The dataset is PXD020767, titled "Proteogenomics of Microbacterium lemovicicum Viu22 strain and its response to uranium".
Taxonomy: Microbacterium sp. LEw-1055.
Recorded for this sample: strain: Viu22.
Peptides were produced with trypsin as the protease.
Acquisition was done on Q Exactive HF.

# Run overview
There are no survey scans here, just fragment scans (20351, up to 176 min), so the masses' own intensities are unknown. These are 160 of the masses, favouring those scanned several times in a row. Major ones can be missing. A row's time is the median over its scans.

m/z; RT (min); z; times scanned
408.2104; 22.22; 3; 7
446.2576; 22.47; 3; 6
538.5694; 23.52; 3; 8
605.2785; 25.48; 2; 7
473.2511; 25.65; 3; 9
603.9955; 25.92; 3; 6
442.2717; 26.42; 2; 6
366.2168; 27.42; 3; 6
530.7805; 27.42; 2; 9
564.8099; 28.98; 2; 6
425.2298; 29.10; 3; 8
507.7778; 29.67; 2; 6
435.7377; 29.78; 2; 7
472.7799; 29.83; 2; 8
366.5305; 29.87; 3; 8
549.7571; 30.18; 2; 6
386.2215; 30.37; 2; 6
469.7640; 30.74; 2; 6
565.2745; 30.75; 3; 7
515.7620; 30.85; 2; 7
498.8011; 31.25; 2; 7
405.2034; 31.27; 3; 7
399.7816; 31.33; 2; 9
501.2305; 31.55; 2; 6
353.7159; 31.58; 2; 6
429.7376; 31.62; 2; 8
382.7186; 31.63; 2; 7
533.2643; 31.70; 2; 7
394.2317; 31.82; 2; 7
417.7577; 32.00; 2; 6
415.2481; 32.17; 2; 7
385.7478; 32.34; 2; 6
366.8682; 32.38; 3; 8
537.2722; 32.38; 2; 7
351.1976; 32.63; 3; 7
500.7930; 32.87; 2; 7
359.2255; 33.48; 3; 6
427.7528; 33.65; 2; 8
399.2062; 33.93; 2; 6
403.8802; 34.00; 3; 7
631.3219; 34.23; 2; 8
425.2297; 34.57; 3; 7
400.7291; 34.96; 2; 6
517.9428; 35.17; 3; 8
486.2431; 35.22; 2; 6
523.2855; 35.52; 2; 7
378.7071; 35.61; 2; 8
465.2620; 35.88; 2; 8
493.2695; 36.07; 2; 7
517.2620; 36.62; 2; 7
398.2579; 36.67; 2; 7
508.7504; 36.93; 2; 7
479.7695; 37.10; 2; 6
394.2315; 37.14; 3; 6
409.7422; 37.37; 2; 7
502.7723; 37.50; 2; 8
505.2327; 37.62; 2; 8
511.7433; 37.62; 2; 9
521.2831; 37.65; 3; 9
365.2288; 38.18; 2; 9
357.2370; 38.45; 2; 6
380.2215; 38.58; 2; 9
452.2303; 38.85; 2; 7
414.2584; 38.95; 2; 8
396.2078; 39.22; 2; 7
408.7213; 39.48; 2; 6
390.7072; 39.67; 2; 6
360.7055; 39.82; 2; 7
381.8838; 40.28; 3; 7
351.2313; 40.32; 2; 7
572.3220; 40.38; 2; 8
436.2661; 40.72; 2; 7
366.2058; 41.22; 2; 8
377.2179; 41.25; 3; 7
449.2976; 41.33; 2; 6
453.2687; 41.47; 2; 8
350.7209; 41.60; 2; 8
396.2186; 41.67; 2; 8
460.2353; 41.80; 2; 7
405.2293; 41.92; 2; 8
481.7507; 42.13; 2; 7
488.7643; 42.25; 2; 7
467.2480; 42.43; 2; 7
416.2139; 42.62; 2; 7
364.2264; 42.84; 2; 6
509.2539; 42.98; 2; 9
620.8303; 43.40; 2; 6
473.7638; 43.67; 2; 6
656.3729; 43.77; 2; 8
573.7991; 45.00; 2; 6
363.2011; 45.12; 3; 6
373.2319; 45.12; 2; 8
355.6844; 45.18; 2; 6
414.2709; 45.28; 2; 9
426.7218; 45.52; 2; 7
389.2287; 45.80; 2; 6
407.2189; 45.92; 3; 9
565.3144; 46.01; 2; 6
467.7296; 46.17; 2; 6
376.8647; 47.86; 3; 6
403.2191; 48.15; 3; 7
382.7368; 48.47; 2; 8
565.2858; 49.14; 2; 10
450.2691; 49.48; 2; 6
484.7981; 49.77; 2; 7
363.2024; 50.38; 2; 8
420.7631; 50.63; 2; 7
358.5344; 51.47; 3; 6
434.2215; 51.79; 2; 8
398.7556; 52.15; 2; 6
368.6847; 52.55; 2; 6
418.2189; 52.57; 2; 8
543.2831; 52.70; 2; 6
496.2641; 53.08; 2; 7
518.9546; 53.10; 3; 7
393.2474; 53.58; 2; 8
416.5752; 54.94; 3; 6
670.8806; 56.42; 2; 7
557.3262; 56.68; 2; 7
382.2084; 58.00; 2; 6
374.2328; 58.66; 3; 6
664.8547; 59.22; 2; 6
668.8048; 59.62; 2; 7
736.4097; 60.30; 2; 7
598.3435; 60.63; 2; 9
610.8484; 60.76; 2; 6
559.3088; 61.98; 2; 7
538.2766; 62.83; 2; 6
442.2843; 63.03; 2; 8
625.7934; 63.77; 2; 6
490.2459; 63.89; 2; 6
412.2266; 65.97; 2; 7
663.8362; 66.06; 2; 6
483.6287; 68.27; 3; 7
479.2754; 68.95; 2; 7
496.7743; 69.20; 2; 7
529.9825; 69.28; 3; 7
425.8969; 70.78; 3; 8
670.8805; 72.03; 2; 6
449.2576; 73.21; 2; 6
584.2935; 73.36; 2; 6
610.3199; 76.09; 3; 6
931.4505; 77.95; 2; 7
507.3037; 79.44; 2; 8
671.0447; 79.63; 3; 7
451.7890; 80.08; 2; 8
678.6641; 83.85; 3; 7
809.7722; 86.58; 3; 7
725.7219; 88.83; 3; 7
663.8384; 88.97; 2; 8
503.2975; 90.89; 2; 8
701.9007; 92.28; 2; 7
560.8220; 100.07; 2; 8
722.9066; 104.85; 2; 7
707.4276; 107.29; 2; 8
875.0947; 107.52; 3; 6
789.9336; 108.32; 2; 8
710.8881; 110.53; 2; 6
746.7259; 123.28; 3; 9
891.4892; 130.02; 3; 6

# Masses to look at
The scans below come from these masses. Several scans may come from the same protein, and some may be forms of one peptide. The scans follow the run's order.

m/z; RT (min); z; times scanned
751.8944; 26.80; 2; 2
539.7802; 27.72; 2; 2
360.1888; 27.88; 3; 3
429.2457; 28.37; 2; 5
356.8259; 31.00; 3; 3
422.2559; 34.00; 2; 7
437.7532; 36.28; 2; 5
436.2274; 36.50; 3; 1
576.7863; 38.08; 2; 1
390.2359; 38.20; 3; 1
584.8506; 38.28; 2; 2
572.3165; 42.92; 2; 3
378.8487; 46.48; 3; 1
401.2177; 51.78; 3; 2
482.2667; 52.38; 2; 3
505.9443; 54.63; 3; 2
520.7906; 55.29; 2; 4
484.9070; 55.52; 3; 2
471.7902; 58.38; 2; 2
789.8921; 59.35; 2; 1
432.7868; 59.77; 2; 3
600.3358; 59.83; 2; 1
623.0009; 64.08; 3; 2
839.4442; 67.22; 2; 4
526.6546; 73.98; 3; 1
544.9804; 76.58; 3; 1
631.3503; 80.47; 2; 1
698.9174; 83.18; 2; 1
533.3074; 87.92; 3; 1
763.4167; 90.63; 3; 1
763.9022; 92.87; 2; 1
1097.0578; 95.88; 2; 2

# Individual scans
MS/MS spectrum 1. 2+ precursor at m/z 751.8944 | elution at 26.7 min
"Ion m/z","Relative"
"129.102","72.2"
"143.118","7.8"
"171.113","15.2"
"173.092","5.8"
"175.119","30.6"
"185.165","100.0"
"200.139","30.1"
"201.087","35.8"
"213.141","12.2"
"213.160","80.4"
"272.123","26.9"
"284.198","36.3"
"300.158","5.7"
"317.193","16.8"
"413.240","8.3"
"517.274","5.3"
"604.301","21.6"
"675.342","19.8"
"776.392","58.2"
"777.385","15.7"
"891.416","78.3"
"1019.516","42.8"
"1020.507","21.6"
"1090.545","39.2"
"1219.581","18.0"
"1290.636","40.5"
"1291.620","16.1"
Peptide: IVAEAKDTASAEAAR (confidence 0.99)
Matched peaks: 143.118 (int. VA-CO), 171.113 (int. VA), 173.092 (int. TA), 175.119 (y1), 185.165 (a2), 200.139 (int. AK), 201.087 (int. AE), 213.160 (b2), 272.123 (int. AEA), 284.198 (b3), 300.158 (int. VAE), 317.193 (y3), 413.240 (b4), 517.274 (y5), 604.301 (y6), 675.342 (y7), 776.392 (y8), 891.416 (y9), 1019.516 (y10), 1090.545 (y11), 1219.581 (y12), 1290.636 (y13)

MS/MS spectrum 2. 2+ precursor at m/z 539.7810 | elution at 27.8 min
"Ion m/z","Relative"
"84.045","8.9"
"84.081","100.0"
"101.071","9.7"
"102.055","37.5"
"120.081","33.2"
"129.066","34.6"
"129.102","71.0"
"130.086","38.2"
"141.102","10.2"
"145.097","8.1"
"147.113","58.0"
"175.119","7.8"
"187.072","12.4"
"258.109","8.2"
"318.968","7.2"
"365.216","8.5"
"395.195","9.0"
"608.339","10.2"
Peptide: AGENVKDAFK (confidence 0.99)
Matched peaks: 84.045 (imm E-H2O), 84.081 (imm K-NH3), 101.071 (a2), 102.055 (imm E), 120.081 (imm F), 129.066 (b2), 129.102 (y1-H2O), 130.086 (y1-NH3), 147.113 (y1), 187.072 (int. GE), 258.109 (b3), 365.216 (y3), 608.339 (y5)

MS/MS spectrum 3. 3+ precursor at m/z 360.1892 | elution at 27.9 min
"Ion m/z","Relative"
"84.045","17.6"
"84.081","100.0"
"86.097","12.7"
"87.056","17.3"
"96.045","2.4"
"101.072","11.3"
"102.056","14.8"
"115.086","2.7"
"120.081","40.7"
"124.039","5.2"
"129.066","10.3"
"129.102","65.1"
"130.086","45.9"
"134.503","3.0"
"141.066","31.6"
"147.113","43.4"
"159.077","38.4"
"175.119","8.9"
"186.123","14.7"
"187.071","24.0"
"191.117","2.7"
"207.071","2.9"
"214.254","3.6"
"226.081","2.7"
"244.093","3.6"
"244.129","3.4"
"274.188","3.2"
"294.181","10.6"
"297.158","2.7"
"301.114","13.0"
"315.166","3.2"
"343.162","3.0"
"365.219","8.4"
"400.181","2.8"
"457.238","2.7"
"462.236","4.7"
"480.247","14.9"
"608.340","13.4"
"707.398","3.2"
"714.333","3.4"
Same neutral mass as scan 2, at another charge and at about the same time. Recurring here: that scan's b2, y1, y3 and y5.
Peptide: AGENVKDAFK (confidence 0.99)
Matched peaks: 84.045 (imm E-H2O), 84.081 (imm K-NH3), 87.056 (imm N), 101.072 (a2), 102.056 (imm E), 120.081 (imm F), 129.066 (b2), 129.102 (y1-H2O), 130.086 (y1-NH3), 147.113 (y1), 294.181 (y2), 301.114 (int. GEN), 315.166 (int. KDA), 343.162 (int. ENV), 365.219 (y3), 400.181 (int. GENV), 457.238 (int. NVKD), 462.236 (y4-H2O), 480.247 (y4), 608.340 (y5)

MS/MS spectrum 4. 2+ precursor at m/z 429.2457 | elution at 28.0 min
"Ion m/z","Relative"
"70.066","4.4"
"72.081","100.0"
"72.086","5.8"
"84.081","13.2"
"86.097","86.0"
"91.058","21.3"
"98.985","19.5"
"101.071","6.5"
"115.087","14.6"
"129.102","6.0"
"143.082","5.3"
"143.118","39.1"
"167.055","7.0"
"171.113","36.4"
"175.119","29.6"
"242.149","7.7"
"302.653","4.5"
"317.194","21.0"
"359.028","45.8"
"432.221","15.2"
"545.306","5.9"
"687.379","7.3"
Peptide: VAAAIDAAR (confidence 0.99)
Matched peaks: 72.081 (imm V), 86.097 (imm L/I), 115.087 (int. AA-CO), 143.082 (int. AA), 143.118 (a2), 171.113 (b2), 175.119 (y1), 242.149 (b3), 317.194 (y3), 432.221 (y4), 545.306 (y5), 687.379 (y7)

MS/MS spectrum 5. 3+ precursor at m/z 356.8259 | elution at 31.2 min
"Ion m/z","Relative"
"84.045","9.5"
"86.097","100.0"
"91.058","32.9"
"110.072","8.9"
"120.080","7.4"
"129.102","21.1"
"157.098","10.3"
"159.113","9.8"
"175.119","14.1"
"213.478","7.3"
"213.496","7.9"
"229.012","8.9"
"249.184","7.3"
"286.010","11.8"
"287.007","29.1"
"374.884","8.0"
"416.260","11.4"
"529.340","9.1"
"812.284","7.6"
Peptide: no peptide assigned

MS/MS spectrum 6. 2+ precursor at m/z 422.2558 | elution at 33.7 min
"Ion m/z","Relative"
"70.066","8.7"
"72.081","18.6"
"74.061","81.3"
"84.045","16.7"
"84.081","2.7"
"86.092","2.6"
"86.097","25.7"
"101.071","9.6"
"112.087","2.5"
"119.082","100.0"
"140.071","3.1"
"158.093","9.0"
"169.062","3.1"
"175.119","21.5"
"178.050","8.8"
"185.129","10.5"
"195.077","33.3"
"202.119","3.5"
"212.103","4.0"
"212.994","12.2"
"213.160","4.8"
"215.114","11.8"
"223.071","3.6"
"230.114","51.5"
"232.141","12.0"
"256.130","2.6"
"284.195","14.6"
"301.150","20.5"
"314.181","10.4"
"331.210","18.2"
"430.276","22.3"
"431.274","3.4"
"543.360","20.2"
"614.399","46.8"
Peptide: TQALVVGR (confidence 0.99)
Matched peaks: 72.081 (imm V), 74.061 (a1), 84.045 (imm Q-NH3), 86.097 (imm L/I), 101.071 (imm Q), 112.087 (imm R-NH3), 158.093 (y1-NH3), 175.119 (y1), 185.129 (int. AL), 202.119 (a2), 212.103 (b2-H2O), 213.160 (int. LV), 215.114 (y2-NH3), 230.114 (b2), 232.141 (y2), 284.195 (int. ALV), 301.150 (b3), 314.181 (y3-NH3), 331.210 (y3), 430.276 (y4), 543.360 (y5), 614.399 (y6)

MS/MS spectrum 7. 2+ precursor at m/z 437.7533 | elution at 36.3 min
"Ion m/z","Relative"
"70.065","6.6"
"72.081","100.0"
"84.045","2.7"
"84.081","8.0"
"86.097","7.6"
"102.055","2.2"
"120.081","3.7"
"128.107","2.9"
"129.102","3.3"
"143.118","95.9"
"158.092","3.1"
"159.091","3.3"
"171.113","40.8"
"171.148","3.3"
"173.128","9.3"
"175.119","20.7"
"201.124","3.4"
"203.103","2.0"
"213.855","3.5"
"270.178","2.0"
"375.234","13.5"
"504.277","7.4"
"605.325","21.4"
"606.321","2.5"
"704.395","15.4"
Peptide: AVVTESLR (confidence 0.99)
Matched peaks: 72.081 (imm V), 84.045 (imm E-H2O), 86.097 (imm L/I), 102.055 (imm E), 143.118 (a2), 158.092 (y1-NH3), 171.113 (b2), 173.128 (int. VT-CO), 175.119 (y1), 201.124 (int. VT), 270.178 (b3), 375.234 (y3), 504.277 (y4), 605.325 (y5), 704.395 (y6)

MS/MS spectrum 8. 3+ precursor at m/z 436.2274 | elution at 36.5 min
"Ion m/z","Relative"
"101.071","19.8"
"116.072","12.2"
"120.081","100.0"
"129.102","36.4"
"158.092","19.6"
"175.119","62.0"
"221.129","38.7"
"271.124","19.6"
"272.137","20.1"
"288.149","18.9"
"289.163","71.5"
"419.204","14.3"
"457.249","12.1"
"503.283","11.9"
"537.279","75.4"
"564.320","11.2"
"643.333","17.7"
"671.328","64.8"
Peptide: MRPTQGVTFGGR (confidence 0.90)
Matched peaks: 101.071 (imm Q), 120.081 (imm F), 158.092 (y1-NH3), 175.119 (y1), 271.124 (b2-NH3), 272.137 (y3-NH3), 288.149 (b2), 289.163 (y3), 419.204 (y4-NH3), 537.279 (y5), 643.333 (a6), 671.328 (b6)

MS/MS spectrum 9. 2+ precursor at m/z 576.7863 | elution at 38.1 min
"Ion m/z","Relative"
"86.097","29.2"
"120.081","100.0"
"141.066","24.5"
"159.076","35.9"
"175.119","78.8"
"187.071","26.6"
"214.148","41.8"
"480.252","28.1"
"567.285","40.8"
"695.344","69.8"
Peptide: ADGTIQSGTFR (confidence 0.99)
Matched peaks: 86.097 (imm L/I), 120.081 (imm F), 159.076 (a2), 175.119 (y1), 187.071 (b2), 480.252 (y4), 567.285 (y5), 695.344 (y6)

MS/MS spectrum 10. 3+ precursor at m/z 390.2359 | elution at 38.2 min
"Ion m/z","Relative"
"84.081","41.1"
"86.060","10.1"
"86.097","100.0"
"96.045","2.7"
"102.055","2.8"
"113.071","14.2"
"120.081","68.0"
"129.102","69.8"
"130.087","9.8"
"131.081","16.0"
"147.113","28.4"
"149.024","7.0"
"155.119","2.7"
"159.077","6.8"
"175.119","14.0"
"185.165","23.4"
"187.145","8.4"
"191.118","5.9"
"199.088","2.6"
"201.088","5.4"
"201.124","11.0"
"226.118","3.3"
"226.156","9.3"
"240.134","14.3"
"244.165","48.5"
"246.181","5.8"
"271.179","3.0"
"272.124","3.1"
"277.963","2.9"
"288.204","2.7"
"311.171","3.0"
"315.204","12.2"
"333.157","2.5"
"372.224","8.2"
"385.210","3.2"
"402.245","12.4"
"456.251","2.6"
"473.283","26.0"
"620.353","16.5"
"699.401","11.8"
Peptide: LVEKAEALAPK (confidence 0.90)
Matched peaks: 84.081 (imm K-NH3), 86.097 (imm L/I), 102.055 (imm E), 129.102 (y1-H2O), 130.087 (y1-NH3), 147.113 (y1), 185.165 (a2), 226.156 (y2-H2O), 244.165 (y2), 272.124 (int. AEA), 315.204 (y3), 385.210 (int. AEAL), 699.401 (y7)

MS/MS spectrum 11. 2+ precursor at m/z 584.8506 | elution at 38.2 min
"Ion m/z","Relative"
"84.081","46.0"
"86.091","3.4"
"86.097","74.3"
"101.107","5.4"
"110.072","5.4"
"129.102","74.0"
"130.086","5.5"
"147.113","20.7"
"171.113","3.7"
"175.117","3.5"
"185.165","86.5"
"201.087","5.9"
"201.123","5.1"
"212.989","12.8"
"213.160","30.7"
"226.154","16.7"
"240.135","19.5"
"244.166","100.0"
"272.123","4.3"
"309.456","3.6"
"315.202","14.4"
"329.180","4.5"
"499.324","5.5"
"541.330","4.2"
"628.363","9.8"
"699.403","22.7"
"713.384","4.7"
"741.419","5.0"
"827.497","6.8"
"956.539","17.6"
Same neutral mass as scan 10, in a different charge state and at about the same time. Recurring here: scan 10's y1, y2, y3 and y7.
Peptide: LVEKAEALAPK (confidence 0.99)
Matched peaks: 84.081 (imm K-NH3), 86.097 (imm L/I), 101.107 (imm K), 129.102 (y1-H2O), 130.086 (y1-NH3), 147.113 (y1), 185.165 (a2), 201.087 (int. AE), 213.160 (b2), 226.154 (y2-H2O), 244.166 (y2), 272.123 (int. AEA), 315.202 (y3), 329.180 (int. EKA), 499.324 (y5), 541.330 (b5), 628.363 (y6), 699.403 (y7), 741.419 (b7), 827.497 (y8), 956.539 (y9)

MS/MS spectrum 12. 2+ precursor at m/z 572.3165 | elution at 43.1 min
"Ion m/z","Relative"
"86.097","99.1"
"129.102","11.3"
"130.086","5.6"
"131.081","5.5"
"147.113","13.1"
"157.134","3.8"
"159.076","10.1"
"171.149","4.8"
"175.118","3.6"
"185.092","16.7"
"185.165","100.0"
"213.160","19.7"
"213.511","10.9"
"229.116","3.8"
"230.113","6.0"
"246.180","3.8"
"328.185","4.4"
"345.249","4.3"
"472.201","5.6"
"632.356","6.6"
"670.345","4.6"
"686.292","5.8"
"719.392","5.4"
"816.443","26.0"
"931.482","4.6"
Peptide: VIDPSTGEVVK (confidence 0.99)
Matched peaks: 86.097 (imm L/I), 129.102 (y1-H2O), 130.086 (y1-NH3), 131.081 (int. TG-CO), 147.113 (y1), 159.076 (int. TG), 185.092 (int. PS), 185.165 (a2), 213.160 (b2), 229.116 (int. ID), 246.180 (y2), 328.185 (b3), 345.249 (y3), 472.201 (int. PSTGE), 632.356 (y6), 670.345 (b7), 719.392 (y7), 816.443 (y8), 931.482 (y9)

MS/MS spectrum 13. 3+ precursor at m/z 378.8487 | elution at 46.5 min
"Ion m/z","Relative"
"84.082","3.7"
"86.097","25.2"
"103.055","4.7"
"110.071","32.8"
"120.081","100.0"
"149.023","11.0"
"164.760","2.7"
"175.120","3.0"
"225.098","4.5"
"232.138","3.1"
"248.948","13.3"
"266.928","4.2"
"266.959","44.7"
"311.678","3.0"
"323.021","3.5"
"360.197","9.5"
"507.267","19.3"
Peptide: FLDDHFQGR (confidence 0.98)
Matched peaks: 86.097 (imm L/I), 110.071 (imm H), 120.081 (imm F), 175.120 (y1), 232.138 (y2), 360.197 (y3), 507.267 (y4)

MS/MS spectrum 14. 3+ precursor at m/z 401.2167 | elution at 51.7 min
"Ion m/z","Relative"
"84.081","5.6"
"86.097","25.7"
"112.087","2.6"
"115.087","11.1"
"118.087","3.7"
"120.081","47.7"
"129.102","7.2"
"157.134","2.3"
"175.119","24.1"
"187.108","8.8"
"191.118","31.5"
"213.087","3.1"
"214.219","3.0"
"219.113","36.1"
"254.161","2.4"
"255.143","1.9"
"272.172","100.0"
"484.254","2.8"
Peptide: DPLIAHAPDPR (confidence 0.90)
Matched peaks: 86.097 (imm L/I), 112.087 (imm R-NH3), 175.119 (y1), 213.087 (b2), 254.161 (y2-H2O), 255.143 (y2-NH3), 272.172 (y2), 484.254 (y4)

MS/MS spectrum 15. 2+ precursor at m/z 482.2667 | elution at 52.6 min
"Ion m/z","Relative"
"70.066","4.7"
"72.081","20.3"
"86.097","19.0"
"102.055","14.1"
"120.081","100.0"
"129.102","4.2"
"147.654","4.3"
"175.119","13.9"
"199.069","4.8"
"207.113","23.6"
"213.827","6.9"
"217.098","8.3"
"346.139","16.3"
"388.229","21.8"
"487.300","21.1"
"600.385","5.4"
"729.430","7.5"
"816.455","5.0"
Peptide: FSEIVGGVR (confidence 0.99)
Matched peaks: 72.081 (imm V), 86.097 (imm L/I), 102.055 (imm E), 120.081 (imm F), 175.119 (y1), 207.113 (a2), 217.098 (b2-H2O), 346.139 (b3-H2O), 388.229 (y4), 487.300 (y5), 600.385 (y6), 729.430 (y7), 816.455 (y8)

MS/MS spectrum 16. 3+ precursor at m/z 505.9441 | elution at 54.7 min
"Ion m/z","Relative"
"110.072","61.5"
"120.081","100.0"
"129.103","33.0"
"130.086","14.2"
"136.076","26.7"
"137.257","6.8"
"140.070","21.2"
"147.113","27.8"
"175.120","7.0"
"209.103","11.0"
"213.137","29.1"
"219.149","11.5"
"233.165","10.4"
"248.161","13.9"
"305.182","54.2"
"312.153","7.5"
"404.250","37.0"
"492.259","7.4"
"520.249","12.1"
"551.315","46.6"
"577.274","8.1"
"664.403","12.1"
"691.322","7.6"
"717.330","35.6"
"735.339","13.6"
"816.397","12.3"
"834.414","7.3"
Peptide: ETVAHGGTVLFVGTK (confidence 0.90)
Matched peaks: 110.072 (imm H), 120.081 (imm F), 129.103 (y1-H2O), 130.086 (y1-NH3), 147.113 (y1), 209.103 (int. AH), 248.161 (y2), 305.182 (y3), 312.153 (b3-H2O), 404.250 (y4), 520.249 (b5-H2O), 551.315 (y5), 577.274 (b6-H2O), 664.403 (y6), 735.339 (b8-H2O), 834.414 (b9-H2O)

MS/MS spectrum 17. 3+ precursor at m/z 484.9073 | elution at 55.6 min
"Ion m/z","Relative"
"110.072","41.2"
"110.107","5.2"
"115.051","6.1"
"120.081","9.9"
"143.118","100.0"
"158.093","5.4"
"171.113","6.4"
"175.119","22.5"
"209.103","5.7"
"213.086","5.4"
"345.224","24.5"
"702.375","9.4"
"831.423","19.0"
Peptide: GLGGEAHELEDGIR (confidence 0.90)
Matched peaks: 110.072 (imm H), 115.051 (int. GG), 143.118 (a2), 158.093 (y1-NH3), 171.113 (b2), 175.119 (y1), 209.103 (int. AH), 345.224 (y3), 702.375 (y6), 831.423 (y7)

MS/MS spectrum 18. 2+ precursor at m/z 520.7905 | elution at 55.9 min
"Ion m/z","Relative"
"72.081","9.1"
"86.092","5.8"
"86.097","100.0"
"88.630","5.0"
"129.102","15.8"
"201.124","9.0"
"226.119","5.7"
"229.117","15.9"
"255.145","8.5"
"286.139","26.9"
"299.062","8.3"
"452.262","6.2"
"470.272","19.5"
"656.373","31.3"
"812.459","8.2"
Peptide: IDGVSVPTPR (confidence 0.90)
Matched peaks: 72.081 (imm V), 86.097 (imm L/I), 201.124 (a2), 229.117 (b2), 255.145 (y2-NH3), 286.139 (b3), 452.262 (y4-H2O), 470.272 (y4), 656.373 (y6), 812.459 (y8)

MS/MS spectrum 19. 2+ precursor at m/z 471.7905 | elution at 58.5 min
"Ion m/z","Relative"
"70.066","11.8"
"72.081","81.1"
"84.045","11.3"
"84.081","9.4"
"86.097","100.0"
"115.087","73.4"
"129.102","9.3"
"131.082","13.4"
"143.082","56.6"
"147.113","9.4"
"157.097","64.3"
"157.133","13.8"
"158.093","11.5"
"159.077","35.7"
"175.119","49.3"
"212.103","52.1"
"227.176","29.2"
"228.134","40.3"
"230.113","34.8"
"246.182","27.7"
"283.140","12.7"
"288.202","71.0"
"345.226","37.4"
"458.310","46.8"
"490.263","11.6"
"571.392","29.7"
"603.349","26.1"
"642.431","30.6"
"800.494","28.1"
Peptide: AASAALIGIR (confidence 0.99)
Matched peaks: 86.097 (imm L/I), 115.087 (a2), 131.082 (int. AS-CO), 143.082 (b2), 158.093 (y1-NH3), 159.077 (int. AS), 175.119 (y1), 212.103 (b3-H2O), 227.176 (int. LI), 230.113 (b3), 283.140 (b4-H2O), 288.202 (y2), 345.226 (y3), 458.310 (y4), 571.392 (y5), 642.431 (y6), 800.494 (y8)

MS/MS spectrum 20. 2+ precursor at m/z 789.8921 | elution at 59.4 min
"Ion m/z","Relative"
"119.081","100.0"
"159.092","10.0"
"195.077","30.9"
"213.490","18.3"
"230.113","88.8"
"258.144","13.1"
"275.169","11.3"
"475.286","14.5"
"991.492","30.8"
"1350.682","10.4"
Peptide: TQASSLWNTDTVQK (confidence 0.90)
Matched peaks: 159.092 (imm W), 230.113 (b2), 258.144 (y2-NH3), 275.169 (y2), 475.286 (y4), 991.492 (y8)

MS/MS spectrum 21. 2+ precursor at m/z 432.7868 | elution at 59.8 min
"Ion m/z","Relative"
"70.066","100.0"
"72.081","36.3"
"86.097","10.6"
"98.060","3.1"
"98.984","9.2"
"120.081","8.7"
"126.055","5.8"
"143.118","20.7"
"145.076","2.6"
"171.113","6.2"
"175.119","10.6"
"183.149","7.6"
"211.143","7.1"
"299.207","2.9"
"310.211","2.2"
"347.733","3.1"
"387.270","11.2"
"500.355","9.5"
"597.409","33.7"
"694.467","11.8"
Peptide: VAPPLVIR (confidence 0.85)
Matched peaks: 70.066 (imm P), 72.081 (imm V), 86.097 (imm L/I), 143.118 (a2), 171.113 (b2), 175.119 (y1), 183.149 (int. PL-CO), 211.143 (int. PL), 299.207 (y5^2+), 310.211 (int. PLV), 347.733 (y6^2+), 387.270 (y3), 500.355 (y4), 597.409 (y5), 694.467 (y6)

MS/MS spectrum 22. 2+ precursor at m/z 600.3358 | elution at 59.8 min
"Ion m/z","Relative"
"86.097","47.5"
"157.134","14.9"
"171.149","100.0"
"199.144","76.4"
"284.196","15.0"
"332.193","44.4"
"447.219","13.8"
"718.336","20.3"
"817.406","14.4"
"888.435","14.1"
Peptide: VVLAVDGVDGAGK (confidence 0.99)
Matched peaks: 86.097 (imm L/I), 171.149 (a2), 199.144 (b2), 284.196 (int. VLA), 332.193 (y4), 447.219 (y5), 718.336 (y8), 817.406 (y9), 888.435 (y10)

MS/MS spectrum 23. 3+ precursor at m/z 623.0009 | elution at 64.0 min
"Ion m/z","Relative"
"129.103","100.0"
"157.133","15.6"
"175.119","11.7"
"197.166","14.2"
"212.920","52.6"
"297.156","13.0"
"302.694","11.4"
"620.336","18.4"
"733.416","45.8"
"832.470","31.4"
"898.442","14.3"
Peptide: KIDGMPGAAGHVLSTSLGR (confidence 0.60)
Matched peaks: 175.119 (y1), 297.156 (int. PGAA), 620.336 (y6), 733.416 (y7), 898.442 (b10)

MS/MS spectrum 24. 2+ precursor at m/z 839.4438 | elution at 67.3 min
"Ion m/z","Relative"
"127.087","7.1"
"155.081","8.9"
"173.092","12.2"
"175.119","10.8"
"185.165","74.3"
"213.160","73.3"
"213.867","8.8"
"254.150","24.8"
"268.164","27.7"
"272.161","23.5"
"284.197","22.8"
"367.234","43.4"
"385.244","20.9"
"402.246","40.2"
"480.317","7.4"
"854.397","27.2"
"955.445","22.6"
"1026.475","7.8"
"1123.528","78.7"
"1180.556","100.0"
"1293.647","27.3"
Peptide: IVATLGPATSSYDQVR (confidence 0.99)
Matched peaks: 127.087 (int. GP-CO), 155.081 (int. GP), 173.092 (int. AT), 175.119 (y1), 185.165 (a2), 213.160 (b2), 254.150 (int. VAT-H2O), 268.164 (int. LGP), 272.161 (int. VAT), 284.197 (b3), 367.234 (b4-H2O), 385.244 (b4), 402.246 (y3), 480.317 (b5-H2O), 854.397 (y7), 955.445 (y8), 1026.475 (y9), 1123.528 (y10), 1180.556 (y11), 1293.647 (y12)

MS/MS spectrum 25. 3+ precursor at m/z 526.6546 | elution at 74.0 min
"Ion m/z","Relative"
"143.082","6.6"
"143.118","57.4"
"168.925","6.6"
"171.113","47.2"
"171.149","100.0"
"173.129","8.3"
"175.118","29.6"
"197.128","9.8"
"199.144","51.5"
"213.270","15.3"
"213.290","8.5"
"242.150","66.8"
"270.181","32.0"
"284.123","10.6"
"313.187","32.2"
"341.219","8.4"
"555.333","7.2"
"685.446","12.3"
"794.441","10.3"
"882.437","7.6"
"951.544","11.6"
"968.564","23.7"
Peptide: VVAAVAVPADIGALRR (confidence 0.90)
Matched peaks: 143.082 (int. AA), 143.118 (int. VA-CO), 171.113 (int. VA), 171.149 (a2), 175.118 (y1), 197.128 (int. VP), 199.144 (b2), 242.150 (int. VAA), 270.181 (b3), 284.123 (int. PAD), 313.187 (int. AAVA), 341.219 (b4), 555.333 (y5-NH3), 685.446 (y6), 951.544 (y9-NH3), 968.564 (y9)

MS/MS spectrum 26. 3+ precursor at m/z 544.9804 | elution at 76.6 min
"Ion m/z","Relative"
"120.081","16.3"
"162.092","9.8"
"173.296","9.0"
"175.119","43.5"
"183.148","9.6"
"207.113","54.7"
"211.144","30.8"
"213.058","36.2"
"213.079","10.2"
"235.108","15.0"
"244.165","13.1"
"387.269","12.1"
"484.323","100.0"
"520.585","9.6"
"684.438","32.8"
Peptide: VNAHLGVDAASLPLVR at M+1 (confidence 0.90)
Matched peaks: 175.119 (y1), 183.148 (int. LP-CO), 211.144 (int. LP), 387.269 (y3), 484.323 (y4), 684.438 (y6)

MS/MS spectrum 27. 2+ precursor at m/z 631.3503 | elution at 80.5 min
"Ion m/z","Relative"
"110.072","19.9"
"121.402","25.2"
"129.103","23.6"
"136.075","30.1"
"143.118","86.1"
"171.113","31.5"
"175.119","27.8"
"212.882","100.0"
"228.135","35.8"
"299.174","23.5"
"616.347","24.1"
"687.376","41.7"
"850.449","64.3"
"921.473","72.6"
Peptide: GLGLAYAQELAR (confidence 0.99)
Matched peaks: 136.075 (imm Y), 143.118 (a2), 171.113 (b2), 175.119 (y1), 228.135 (b3), 616.347 (y5), 687.376 (y6), 850.449 (y7), 921.473 (y8)

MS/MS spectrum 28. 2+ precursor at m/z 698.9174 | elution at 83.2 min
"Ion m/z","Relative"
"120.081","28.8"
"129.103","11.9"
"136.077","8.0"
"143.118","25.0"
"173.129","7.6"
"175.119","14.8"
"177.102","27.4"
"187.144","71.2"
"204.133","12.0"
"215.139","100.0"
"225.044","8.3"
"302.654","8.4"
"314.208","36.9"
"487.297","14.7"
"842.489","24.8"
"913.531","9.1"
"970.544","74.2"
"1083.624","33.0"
Peptide: TLVIGAGGQLGAALR (confidence 0.99)
Matched peaks: 175.119 (y1), 187.144 (a2), 215.139 (b2), 314.208 (b3), 487.297 (y5), 842.489 (y9), 913.531 (y10), 970.544 (y11), 1083.624 (y12)

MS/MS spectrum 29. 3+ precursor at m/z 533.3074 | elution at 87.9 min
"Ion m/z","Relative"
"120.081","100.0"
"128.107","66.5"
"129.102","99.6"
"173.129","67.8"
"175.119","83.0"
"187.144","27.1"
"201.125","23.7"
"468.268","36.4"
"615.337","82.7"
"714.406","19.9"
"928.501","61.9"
Peptide: VTLDLKDVVFGVHR (confidence 0.90)
Matched peaks: 120.081 (imm F), 173.129 (a2), 175.119 (y1), 201.125 (b2), 468.268 (y4), 615.337 (y5), 714.406 (y6), 928.501 (y8)

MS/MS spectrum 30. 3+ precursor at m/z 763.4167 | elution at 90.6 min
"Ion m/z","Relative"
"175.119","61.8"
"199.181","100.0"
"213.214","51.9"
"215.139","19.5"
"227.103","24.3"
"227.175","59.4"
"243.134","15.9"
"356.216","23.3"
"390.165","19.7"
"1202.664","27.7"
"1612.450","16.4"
Peptide: LLEIEPEYVVC[Carbamidomethyl]SNGAVVLKR (confidence 0.60)
Matched peaks: 175.119 (y1), 199.181 (a2), 215.139 (int. LE-CO), 227.103 (int. EP), 227.175 (b2), 243.134 (int. LE), 356.216 (b3), 390.165 (int. PEY), 1202.664 (y11)

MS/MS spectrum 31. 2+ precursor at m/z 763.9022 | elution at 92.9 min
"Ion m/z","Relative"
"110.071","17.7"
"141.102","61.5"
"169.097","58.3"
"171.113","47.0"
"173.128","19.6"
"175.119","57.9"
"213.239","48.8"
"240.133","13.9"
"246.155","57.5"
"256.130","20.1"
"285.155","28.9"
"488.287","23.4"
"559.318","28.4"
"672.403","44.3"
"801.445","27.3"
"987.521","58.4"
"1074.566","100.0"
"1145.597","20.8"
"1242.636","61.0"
Peptide: IGNPASWELALEAR (confidence 0.99)
Matched peaks: 141.102 (int. PA-CO), 169.097 (int. PA), 171.113 (b2), 175.119 (y1), 246.155 (y2), 256.130 (int. PAS), 285.155 (b3), 488.287 (y4), 559.318 (y5), 672.403 (y6), 801.445 (y7), 987.521 (y8), 1074.566 (y9), 1145.597 (y10), 1242.636 (y11)

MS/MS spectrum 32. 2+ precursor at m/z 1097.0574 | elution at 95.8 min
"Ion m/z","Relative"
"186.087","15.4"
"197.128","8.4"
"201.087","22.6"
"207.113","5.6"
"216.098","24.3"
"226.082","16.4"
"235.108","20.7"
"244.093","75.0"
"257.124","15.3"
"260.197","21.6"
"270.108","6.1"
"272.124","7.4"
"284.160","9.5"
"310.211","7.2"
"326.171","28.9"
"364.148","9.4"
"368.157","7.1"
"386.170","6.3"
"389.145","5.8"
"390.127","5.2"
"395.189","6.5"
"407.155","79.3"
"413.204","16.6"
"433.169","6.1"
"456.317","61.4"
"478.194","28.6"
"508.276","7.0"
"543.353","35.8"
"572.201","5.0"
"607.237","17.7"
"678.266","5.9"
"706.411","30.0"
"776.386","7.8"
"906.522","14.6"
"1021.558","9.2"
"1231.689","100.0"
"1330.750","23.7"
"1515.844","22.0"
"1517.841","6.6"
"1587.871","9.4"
Peptide: NEYAEAGQVPIDSIYSPVLK (confidence 0.99)
Matched peaks: 186.087 (int. GQ), 197.128 (int. VP), 201.087 (int. AE), 207.113 (int. YA-CO), 216.098 (a2), 226.082 (b2-H2O), 235.108 (int. YA), 244.093 (b2), 257.124 (int. AGQ), 260.197 (y2), 272.124 (int. AEA), 284.160 (int. SPV), 310.211 (int. VPI), 326.171 (int. PID), 364.148 (int. EYA), 389.145 (b3-H2O), 390.127 (b3-NH3), 407.155 (b3), 413.204 (int. PIDS), 456.317 (y4), 478.194 (b4), 543.353 (y5), 607.237 (b5), 678.266 (b6), 706.411 (y6), 906.522 (y8), 1021.558 (y9), 1231.689 (y11), 1330.750 (y12), 1515.844 (y14)

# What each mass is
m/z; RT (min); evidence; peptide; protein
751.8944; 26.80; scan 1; IVAEAKDTASAEAAR; -
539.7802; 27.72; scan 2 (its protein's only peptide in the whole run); AGENVKDAFK; CsbD-like protein (A0A147F445) (rests on one peptide)
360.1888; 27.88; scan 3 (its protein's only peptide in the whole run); AGENVKDAFK; CsbD-like protein (A0A147F445) (rests on one peptide)
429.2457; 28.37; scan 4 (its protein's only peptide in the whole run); VAAAIDAAR; Alpha/beta hydrolase (A0A4Y3QMJ1) (rests on one peptide)
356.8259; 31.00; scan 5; not assigned; -
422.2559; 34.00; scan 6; TQALVVGR; -
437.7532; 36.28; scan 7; AVVTESLR; -
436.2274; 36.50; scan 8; MRPTQGVTFGGR; non-specific serine/threonine protein kinase (A0A2T7WVB1)
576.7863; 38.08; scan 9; ADGTIQSGTFR; -
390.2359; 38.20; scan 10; LVEKAEALAPK; -
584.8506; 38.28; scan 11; LVEKAEALAPK; -
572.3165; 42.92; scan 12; VIDPSTGEVVK; -
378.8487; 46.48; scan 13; FLDDHFQGR; -
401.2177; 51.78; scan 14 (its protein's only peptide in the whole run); DPLIAHAPDPR; ppk2 (rests on one peptide)
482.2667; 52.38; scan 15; FSEIVGGVR; -
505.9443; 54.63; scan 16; ETVAHGGTVLFVGTK; -
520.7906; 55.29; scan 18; IDGVSVPTPR; -
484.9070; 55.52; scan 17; GLGGEAHELEDGIR; -
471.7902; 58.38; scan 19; AASAALIGIR; -
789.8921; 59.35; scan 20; TQASSLWNTDTVQK; -
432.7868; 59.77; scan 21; VAPPLVIR; -
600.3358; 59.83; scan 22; VVLAVDGVDGAGK; -
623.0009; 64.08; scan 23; KIDGMPGAAGHVLSTSLGR (uncertain); -
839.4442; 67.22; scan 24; IVATLGPATSSYDQVR; -
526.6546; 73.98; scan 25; VVAAVAVPADIGALRR; -
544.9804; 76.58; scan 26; VNAHLGVDAASLPLVR at M+1; -
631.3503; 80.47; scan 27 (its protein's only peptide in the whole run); GLGLAYAQELAR; Dehydrogenase (A0A147EYN7) (rests on one peptide)
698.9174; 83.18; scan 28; TLVIGAGGQLGAALR; -
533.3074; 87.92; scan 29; VTLDLKDVVFGVHR; -
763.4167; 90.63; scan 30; LLEIEPEYVVC[Carbamidomethyl]SNGAVVLKR (uncertain); -
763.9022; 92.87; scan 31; IGNPASWELALEAR; Threonine synthase (A0A147ET49)
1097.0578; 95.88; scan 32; NEYAEAGQVPIDSIYSPVLK; -